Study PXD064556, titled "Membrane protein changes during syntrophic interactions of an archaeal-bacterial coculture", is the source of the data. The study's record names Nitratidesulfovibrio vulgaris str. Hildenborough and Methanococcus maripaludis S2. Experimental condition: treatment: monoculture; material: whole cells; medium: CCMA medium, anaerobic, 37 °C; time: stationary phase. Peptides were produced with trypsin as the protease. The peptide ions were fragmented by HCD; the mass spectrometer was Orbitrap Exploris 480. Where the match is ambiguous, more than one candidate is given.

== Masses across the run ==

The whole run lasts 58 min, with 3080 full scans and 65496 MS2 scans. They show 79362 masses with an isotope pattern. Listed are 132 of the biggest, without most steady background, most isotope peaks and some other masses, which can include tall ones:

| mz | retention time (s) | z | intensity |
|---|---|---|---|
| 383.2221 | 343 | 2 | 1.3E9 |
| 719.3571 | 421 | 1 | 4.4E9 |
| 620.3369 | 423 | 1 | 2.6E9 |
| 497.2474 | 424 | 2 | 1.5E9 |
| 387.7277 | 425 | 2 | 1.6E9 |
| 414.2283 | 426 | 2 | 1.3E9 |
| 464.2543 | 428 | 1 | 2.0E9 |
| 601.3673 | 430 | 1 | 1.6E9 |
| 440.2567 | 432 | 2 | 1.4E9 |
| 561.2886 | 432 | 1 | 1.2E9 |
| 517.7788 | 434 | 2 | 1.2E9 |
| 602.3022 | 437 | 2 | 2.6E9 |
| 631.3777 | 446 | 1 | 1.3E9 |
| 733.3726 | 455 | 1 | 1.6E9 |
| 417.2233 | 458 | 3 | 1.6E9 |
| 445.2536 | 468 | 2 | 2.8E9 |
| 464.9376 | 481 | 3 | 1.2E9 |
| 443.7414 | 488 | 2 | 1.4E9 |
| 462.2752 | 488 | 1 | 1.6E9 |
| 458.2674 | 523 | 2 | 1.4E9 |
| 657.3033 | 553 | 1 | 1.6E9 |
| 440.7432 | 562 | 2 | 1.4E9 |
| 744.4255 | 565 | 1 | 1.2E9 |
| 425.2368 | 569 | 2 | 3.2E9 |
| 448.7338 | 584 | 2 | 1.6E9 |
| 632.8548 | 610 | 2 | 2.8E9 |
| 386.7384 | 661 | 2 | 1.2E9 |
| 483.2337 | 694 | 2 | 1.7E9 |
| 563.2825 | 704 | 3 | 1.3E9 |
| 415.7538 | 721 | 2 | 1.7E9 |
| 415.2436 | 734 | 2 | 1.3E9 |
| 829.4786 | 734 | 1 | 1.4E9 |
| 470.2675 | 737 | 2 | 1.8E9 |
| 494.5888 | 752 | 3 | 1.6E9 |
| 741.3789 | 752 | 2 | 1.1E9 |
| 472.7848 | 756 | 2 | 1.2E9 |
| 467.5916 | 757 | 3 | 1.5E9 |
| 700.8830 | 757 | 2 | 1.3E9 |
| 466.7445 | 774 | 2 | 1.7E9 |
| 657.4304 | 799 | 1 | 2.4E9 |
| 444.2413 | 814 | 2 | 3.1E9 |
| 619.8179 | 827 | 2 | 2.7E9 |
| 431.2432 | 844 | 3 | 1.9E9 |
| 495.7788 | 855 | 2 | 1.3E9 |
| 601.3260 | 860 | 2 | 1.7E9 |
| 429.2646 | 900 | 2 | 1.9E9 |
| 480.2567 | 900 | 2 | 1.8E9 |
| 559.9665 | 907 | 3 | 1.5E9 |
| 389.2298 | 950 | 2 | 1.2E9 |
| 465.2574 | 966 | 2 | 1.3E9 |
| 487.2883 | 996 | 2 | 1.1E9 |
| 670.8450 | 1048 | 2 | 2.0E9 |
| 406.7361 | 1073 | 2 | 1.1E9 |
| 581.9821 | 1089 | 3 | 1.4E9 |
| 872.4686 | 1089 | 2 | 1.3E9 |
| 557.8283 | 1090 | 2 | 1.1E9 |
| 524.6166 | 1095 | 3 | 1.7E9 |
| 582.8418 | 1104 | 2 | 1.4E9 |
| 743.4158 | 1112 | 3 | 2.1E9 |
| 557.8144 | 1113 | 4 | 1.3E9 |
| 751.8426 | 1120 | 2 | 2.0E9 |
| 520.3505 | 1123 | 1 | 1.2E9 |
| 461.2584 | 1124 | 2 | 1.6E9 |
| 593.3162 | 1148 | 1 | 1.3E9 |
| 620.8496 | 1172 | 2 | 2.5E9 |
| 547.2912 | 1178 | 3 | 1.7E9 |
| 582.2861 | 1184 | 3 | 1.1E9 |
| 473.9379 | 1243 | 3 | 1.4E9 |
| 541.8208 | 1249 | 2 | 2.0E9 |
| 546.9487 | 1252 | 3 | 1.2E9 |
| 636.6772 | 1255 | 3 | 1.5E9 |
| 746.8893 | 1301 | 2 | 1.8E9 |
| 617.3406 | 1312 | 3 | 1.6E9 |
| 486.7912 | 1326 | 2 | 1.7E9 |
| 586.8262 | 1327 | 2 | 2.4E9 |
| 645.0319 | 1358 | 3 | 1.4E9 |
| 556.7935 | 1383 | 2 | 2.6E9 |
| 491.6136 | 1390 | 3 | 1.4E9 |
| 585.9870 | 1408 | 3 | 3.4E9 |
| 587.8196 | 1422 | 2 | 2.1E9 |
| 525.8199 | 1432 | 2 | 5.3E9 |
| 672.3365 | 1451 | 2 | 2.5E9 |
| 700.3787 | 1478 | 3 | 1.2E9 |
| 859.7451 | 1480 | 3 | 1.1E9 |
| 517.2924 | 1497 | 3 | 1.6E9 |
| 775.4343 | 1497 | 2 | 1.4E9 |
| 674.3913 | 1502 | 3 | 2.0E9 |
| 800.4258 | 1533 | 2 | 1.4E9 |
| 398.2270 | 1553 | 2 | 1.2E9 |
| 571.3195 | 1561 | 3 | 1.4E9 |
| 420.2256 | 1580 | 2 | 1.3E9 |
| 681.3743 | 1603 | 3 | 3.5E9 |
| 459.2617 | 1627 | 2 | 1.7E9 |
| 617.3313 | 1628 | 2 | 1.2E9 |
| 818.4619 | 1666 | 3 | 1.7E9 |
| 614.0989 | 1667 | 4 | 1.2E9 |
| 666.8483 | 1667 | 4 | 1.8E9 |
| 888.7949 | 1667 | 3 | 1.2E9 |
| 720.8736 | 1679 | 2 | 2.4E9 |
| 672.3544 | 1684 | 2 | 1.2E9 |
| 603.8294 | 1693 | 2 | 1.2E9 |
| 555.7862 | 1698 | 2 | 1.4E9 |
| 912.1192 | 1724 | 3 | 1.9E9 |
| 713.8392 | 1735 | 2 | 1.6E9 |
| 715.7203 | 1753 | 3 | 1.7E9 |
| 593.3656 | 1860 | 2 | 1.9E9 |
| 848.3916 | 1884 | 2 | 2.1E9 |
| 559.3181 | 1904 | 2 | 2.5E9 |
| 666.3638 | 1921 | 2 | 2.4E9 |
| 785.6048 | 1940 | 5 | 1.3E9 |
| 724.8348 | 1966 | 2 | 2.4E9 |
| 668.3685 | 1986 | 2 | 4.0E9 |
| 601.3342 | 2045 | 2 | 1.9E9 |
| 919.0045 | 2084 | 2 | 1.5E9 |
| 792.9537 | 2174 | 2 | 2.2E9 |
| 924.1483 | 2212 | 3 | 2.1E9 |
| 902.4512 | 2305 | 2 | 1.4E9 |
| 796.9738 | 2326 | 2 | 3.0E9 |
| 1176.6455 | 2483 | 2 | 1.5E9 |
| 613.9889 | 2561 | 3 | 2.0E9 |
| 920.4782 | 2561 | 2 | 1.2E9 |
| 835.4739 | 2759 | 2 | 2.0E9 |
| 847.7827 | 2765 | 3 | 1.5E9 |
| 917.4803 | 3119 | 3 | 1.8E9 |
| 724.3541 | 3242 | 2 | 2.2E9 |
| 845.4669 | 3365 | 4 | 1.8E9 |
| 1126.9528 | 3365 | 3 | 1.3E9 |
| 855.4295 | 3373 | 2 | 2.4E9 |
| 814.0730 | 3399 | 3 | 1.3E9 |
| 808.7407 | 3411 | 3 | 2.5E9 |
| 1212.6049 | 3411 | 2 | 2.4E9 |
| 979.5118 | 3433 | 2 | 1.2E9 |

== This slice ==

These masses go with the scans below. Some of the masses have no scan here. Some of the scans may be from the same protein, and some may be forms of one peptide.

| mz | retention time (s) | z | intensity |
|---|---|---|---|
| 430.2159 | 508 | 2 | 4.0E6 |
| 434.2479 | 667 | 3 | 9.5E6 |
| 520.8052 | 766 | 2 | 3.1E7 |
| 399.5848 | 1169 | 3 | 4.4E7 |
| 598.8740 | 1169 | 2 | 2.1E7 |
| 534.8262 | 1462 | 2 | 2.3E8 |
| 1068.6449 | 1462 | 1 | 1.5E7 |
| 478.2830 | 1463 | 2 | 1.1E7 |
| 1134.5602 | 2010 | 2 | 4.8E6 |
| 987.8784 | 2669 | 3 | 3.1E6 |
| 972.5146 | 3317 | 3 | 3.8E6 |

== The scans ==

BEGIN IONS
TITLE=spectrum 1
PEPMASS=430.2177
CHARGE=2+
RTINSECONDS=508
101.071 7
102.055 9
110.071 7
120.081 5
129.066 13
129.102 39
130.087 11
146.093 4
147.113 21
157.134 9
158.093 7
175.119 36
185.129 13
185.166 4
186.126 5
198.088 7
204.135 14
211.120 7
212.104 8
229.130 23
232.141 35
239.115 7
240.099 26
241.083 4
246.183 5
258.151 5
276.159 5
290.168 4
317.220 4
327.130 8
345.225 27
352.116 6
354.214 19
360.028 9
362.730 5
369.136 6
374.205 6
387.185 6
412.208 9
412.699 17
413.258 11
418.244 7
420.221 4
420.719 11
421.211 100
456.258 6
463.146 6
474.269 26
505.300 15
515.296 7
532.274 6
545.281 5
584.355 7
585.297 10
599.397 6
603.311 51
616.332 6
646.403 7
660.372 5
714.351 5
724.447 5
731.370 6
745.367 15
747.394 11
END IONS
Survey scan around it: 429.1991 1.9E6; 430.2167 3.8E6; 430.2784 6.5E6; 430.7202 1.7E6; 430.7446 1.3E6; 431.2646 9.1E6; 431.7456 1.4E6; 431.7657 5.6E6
Peptide matches:
1. QQEELGR	0.99
Fragment annotation: 421.211 [precursor-H2O 2+], 603.311 [y5], 175.119 [y1], 232.141 [y2], 345.225 [y3], 474.269 [y4], 240.099 [b2-NH3], 229.130 [a2], 585.297 [y5-H2O], 102.055 [immonium E], 158.093 [y1-NH3], 239.115 [b2-H2O], 101.071 [a1], 456.258 [y4-H2O], 731.370 [y6]

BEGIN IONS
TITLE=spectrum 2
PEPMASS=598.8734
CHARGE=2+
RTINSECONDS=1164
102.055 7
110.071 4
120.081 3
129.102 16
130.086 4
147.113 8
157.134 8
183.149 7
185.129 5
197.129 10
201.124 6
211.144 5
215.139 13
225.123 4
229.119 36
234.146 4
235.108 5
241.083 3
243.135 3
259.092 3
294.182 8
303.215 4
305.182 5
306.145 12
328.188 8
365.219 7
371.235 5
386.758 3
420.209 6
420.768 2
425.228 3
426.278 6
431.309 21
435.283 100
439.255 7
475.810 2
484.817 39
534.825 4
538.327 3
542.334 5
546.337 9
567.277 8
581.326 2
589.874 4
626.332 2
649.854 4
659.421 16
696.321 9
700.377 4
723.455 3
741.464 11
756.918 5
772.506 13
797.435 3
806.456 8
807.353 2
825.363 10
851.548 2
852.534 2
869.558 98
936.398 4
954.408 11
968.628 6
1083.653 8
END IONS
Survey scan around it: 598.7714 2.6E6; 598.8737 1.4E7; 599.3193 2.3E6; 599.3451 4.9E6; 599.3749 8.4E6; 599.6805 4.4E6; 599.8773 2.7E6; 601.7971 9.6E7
Peptide matches:
1. IDVPLIDKRK	0.99
Fragment annotation: 435.283 [y7 2+], 869.558 [y7], 484.817 [y8 2+], 229.119 [b2], 431.309 [y3], 659.421 [y5], 129.102 [y1-H2O], 772.506 [y6], 197.129 [int VP], 546.337 [y4], 1083.653 [y9], 147.113 [y1], 328.188 [b3], 439.255 [b8-NH3 2+], 183.149 [int PL-CO], 968.628 [y8], 426.278 [y7-H2O 2+], 201.124 [a2], 211.144 [int PL], 542.334 [y9 2+], 303.215 [y2], 589.874 [precursor-H2O 2+], 130.086 [y1-NH3], 386.758 [y6 2+], 538.327 [b5], 723.455 [int PLIDKR], 852.534 [y7-NH3], 475.810 [y8-H2O 2+], 851.548 [y7-H2O]
Probable second peptide in the scan: ELEEEFDASK [z=2] - 234.146 [y2], 243.135 [b2], 305.182 [y3], 420.209 [y4], 567.277 [y5], 696.321 [y6], 825.363 [y7], 954.408 [y8]

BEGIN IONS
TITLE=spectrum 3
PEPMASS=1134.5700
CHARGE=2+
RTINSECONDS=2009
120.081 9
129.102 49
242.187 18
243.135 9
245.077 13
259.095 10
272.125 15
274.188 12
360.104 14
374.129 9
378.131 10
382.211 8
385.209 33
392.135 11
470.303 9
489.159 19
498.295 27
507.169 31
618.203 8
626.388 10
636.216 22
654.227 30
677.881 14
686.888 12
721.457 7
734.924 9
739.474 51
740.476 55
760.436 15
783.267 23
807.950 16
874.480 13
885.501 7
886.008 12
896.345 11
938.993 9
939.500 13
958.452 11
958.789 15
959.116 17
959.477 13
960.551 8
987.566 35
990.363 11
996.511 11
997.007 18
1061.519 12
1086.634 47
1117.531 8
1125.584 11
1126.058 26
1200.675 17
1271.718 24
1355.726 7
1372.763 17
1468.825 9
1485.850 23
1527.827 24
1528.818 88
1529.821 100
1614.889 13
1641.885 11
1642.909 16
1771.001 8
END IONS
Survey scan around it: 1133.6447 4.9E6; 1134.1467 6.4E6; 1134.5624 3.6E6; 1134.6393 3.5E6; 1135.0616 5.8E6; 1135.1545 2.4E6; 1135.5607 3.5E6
Peptide matches:
1. LKGGKEFNIVNATIEFDDEE	0.90
Fragment annotation: 1086.634 [b10], 987.566 [b9], 654.227 [y5], 1271.718 [b12], 783.267 [y6], 1485.850 [b14], 636.216 [y5-H2O], 242.187 [b2], 997.007 [b18 2+ isotope], 1200.675 [b11], 1372.763 [b13], 807.950 [b15 2+], 760.436 [b7], 360.104 [int DDE], 677.881 [b13-H2O 2+], 939.500 [b17 2+ isotope], 874.480 [b8], 1614.889 [b15], 686.888 [b13 2+], 996.511 [b18 2+], 392.135 [y3], 378.131 [int FDD], 259.095 [y2-H2O], 938.993 [b17 2+], 1468.825 [b14-NH3], 120.081 [immonium F], 1355.726 [b13-NH3]
Probable second peptide in the scan: AAELLKIPENQVLSASTGVIGR [z=2] - 272.125 [b3], 385.209 [b4], 498.295 [b5], 626.388 [b6], 739.474 [b7], 960.551 [y10], 1527.827 [y15]

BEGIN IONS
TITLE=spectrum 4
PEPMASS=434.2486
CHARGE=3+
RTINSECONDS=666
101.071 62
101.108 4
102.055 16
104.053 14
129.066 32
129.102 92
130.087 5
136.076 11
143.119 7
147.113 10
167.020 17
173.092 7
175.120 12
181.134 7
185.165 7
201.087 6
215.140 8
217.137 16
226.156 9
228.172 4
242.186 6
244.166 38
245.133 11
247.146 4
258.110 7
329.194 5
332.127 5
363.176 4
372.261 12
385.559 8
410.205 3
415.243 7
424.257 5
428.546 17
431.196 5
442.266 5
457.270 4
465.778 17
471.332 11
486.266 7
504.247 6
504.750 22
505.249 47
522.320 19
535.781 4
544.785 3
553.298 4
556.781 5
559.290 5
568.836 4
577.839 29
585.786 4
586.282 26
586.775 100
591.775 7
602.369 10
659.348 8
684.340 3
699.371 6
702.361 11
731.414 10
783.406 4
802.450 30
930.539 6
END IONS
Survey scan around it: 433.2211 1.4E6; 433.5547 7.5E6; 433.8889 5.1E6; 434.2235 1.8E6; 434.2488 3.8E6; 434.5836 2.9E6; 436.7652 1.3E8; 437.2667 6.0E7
Peptide matches:
1. GAELKAEMVKPK	0.99
Fragment annotation: 129.102 [y1-H2O], 101.071 [a2], 244.166 [y2], 129.066 [b2], 802.450 [y7], 577.839 [y10-H2O 2+], 522.320 [y9 2+], 465.778 [y8 2+], 102.055 [immonium E], 104.053 [immonium M], 372.261 [y3], 471.332 [y4], 602.369 [y5], 731.414 [y6], 147.113 [y1], 226.156 [y2-H2O], 415.243 [y11 3+], 258.110 [b3], 699.371 [b7], 930.539 [y8], 431.196 [int AEMV], 130.087 [y1-NH3], 332.127 [int AEM], 442.266 [int AELK], 553.298 [b6-NH3], 101.108 [immonium K]

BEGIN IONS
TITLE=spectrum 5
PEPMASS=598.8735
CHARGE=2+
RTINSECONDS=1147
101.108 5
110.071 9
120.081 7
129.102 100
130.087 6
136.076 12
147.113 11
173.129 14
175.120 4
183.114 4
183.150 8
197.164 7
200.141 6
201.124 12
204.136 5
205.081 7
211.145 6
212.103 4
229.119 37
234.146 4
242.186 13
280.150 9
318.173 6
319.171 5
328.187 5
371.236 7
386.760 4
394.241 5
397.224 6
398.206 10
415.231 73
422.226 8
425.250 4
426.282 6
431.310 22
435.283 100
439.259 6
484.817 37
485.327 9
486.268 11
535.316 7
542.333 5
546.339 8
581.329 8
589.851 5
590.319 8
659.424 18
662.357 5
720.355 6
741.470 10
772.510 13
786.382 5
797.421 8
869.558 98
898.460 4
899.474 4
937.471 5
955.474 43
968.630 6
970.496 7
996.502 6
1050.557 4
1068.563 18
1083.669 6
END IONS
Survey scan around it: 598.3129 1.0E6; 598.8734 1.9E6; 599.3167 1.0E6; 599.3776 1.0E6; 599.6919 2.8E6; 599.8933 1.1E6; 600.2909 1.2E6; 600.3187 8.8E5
The same precursor as scan 2 and at about the same time. Recurring here: that scan's y6, y6 2+, y7, y7 2+, y8, y8 2+, y9 and y9 2+.
Peptide matches:
1. IDVPLIDKRK	0.99
Fragment annotation: 129.102 [y1-H2O], 435.283 [y7 2+], 869.558 [y7], 229.119 [b2], 484.817 [y8 2+], 431.310 [y3], 659.424 [y5], 772.510 [y6], 201.124 [a2], 147.113 [y1], 546.339 [y4], 183.150 [int PL-CO], 211.145 [int PL], 1083.669 [y9], 426.282 [y7-H2O 2+], 439.259 [b8-NH3 2+], 968.630 [y8], 130.087 [y1-NH3], 328.187 [b3], 542.333 [y9 2+], 101.108 [immonium K], 386.760 [y6 2+]
Probable second peptide in the scan: KIGTFDISTSK [z=2] - 234.146 [y2], 242.186 [b2], 422.226 [y4], 662.357 [b6], 898.460 [y8], 955.474 [y9], 1050.557 [b10], 1068.563 [y10]

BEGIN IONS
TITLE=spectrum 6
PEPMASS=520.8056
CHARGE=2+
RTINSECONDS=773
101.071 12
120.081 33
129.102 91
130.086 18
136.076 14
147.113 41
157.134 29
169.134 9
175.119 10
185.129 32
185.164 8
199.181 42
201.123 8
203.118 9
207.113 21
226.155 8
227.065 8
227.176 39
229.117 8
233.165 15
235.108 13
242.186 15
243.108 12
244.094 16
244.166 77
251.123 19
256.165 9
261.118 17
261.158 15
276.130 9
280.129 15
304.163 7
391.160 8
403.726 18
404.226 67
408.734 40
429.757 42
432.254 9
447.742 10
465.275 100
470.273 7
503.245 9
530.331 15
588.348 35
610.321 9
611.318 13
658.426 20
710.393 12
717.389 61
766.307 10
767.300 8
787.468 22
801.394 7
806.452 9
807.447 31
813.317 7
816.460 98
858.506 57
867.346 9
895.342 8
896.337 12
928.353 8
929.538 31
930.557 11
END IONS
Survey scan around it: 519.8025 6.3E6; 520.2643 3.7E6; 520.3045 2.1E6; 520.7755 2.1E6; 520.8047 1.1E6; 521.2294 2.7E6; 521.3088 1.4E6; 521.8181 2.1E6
Peptide matches: unknown

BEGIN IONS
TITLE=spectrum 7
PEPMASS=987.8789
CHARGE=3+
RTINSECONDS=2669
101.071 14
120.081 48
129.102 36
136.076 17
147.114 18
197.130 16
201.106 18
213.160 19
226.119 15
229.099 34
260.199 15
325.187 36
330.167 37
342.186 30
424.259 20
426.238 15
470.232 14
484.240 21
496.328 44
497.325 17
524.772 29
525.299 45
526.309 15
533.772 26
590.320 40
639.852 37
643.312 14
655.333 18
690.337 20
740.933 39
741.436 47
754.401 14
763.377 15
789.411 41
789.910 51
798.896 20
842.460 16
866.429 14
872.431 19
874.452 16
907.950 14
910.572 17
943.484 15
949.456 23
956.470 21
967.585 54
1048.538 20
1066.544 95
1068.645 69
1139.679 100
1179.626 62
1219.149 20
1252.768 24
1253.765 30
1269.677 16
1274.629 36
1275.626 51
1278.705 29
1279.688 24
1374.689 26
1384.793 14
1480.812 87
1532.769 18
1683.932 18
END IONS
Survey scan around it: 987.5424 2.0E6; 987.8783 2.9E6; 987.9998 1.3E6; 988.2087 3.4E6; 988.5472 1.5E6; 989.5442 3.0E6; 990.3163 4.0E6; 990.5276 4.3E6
Peptide matches: unidentified

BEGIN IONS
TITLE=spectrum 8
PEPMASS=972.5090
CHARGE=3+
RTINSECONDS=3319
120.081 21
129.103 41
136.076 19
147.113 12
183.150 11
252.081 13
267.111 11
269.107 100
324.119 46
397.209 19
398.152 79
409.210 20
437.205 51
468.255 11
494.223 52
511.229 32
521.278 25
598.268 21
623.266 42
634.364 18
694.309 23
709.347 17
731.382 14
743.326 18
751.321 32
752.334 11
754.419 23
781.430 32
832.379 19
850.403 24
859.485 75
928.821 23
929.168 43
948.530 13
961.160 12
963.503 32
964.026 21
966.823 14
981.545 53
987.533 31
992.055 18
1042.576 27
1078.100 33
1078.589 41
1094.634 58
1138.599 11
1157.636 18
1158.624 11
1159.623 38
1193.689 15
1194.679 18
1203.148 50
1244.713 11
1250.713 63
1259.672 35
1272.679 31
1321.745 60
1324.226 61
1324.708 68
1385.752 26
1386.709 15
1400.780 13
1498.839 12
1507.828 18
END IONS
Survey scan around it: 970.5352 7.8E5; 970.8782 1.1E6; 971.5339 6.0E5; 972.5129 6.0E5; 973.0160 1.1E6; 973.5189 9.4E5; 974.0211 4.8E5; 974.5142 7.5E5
Peptide matches:
1. MHELSYATSVLNAILDAVKQQEELGR	0.99
Fragment annotation: 269.107 [b2], 398.152 [b3], 1324.226 [y24 2+], 1203.148 [y22 2+], 1159.623 [y21 2+], 1259.672 [y23 2+], 1078.100 [y20 2+], 511.229 [b4], 1272.679 [y11], 987.533 [y8], 1042.576 [y19 2+], 1385.752 [y12], 598.268 [b5], 136.076 [immonium Y], 832.379 [b7], 1157.636 [y10], 743.326 [b6-H2O], 992.055 [y18 2+], 709.347 [b13 2+], 731.382 [y6], 966.823 [precursor-NH3 3+], 948.530 [y17 2+], 1498.839 [y13]

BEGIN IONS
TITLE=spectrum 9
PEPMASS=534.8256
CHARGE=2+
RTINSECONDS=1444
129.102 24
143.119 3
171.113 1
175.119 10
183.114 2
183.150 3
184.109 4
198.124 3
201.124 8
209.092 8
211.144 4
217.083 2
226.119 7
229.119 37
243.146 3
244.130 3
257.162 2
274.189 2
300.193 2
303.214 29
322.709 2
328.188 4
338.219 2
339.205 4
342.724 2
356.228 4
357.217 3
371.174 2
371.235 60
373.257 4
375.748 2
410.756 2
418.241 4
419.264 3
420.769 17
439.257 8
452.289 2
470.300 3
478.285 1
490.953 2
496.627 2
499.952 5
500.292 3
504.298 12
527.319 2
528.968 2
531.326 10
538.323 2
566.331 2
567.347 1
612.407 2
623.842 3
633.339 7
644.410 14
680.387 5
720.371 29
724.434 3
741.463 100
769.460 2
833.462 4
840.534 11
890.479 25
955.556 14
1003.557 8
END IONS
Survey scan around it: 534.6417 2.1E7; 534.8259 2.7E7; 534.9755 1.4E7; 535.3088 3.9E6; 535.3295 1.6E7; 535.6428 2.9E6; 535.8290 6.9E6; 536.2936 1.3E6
Compared with scan 2, this peptide measures about 128.10 Da lighter. The peaks in common include scan 2's b2, b3 and b5. Moved by the same mass: that scan's y2 to 175.119 (y1 here), y3 to 303.214 (y2 here), y4 to 418.241 (y3 here), y5 to 531.326 (y4 here), y6 to 644.410 (y5 here).
Peptide matches:
1. IDVPLIDKR	0.99
Fragment annotation: 741.463 [y6], 371.235 [y6 2+], 229.119 [b2], 303.214 [y2], 420.769 [y7 2+], 955.556 [y8], 644.410 [y5], 840.534 [y7], 531.326 [y4], 175.119 [y1], 439.257 [b8-NH3 2+], 201.124 [a2], 211.144 [int PL], 328.188 [b3], 418.241 [y3], 183.150 [int PL-CO], 244.130 [int DK], 470.300 [int LIDK], 357.217 [int IDK], 724.434 [y6-NH3], 300.193 [a3], 322.709 [y5 2+], 257.162 [y4-H2O 2+], 538.323 [b5], 567.347 [int PLIDK], 478.285 [y8 2+]
Probable second peptide in the scan: NKLDKIGISEMVVR [z=3] - 243.146 [b2], 274.189 [y2], 356.228 [b3], 373.257 [y3], 504.298 [y4], 633.339 [y5], 720.371 [y6], 769.460 [b7], 833.462 [y7], 890.479 [y8], 1003.557 [y9]

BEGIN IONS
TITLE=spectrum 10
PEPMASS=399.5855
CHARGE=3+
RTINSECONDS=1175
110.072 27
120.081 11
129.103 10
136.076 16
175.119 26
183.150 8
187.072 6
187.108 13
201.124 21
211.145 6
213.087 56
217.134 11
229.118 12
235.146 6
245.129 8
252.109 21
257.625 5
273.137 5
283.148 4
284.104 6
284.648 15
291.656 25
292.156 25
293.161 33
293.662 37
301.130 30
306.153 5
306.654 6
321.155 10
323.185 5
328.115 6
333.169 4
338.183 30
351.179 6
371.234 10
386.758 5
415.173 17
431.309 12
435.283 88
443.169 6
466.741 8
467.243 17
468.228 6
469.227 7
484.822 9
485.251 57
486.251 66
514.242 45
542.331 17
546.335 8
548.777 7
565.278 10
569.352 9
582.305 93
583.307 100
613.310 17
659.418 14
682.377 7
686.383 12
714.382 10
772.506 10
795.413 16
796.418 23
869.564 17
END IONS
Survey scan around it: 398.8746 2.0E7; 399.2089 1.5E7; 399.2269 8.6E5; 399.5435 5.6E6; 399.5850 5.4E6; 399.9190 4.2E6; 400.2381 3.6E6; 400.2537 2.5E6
Same neutral mass as scan 5, at another charge and at about the same time. The peaks in common include that scan's y4, y5, y6, y6 2+, y7, y7 2+, y8 2+ and y9 2+.
Peptide matches:
1. IDVPLIDKRK	0.99
Fragment annotation: 435.283 [y7 2+], 201.124 [a2], 542.331 [y9 2+], 869.564 [y7], 659.418 [y5], 431.309 [y3], 229.118 [b2], 129.103 [y1-H2O], 772.506 [y6], 484.822 [y8 2+], 546.335 [y4], 386.758 [y6 2+]
Probable second peptide in the scan: VYHNVPFYR [z=3] - 175.119 [y1], 338.183 [y2], 485.251 [y3], 514.242 [b4], 582.305 [y4], 613.310 [b5], 795.413 [y6]

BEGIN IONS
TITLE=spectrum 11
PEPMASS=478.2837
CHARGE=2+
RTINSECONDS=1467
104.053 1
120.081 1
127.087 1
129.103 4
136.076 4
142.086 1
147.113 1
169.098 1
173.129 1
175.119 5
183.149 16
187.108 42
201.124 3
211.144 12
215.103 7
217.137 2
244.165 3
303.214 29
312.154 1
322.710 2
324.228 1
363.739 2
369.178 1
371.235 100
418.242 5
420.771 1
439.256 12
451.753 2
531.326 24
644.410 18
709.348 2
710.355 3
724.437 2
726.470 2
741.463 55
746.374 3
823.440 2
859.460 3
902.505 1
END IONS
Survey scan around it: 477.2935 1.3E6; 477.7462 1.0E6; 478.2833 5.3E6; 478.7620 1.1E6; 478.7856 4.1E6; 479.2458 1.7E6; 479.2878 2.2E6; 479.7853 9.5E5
Relative to scan 9, this peptide measures about 113.08 Da lighter. The two peak together, so the shorter may have broken off the longer in the ion source. Shared peaks include scan 9's y2, y3, y4, y5, y5 2+, y6, y6 2+ and y7 2+. Shifted by that mass: scan 9's b3 to 215.103 (b2 here).
Peptide matches:
1. DVPLIDKR	0.99
Fragment annotation: 371.235 [y6 2+], 741.463 [y6], 187.108 [a2], 303.214 [y2], 531.326 [y4], 644.410 [y5], 183.149 [int PL-CO], 439.256 [int PLID], 211.144 [int PL], 215.103 [b2], 418.242 [y3], 175.119 [y1], 322.710 [y5 2+], 724.437 [y6-NH3], 312.154 [b3], 324.228 [int PLI], 420.771 [y7 2+]

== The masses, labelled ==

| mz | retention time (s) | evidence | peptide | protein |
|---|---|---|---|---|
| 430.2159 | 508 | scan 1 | QQEELGR | hypA |
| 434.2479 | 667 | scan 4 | GAELKAEMVKPK | hypA |
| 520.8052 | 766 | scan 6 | unknown | - |
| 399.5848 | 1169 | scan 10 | IDVPLIDKRK | eif5a |
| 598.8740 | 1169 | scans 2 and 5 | IDVPLIDKRK | eif5a |
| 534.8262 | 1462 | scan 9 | IDVPLIDKR | eif5a |
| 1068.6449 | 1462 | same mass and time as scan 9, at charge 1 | IDVPLIDKR | eif5a |
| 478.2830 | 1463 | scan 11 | DVPLIDKR | eif5a |
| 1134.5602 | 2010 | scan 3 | LKGGKEFNIVNATIEFDDEE | hypA |
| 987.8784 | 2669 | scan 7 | unknown | - |
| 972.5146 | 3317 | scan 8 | MHELSYATSVLNAILDAVKQQEELGR | hypA |

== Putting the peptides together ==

- Scans 1, 3, 4 and 8: 4 peptides of Hydrogenase maturation factor HypA (hypA, Q6M0H0). These scans cover residues 1-26, 64-75 and 107-126 of its 126 residues.
- Scans 2, 5, 9, 10 and 11: 3 peptides of Translation initiation factor 5A (eif5a, Q6LYN8). These scans cover residues 66-75 of its 131 residues.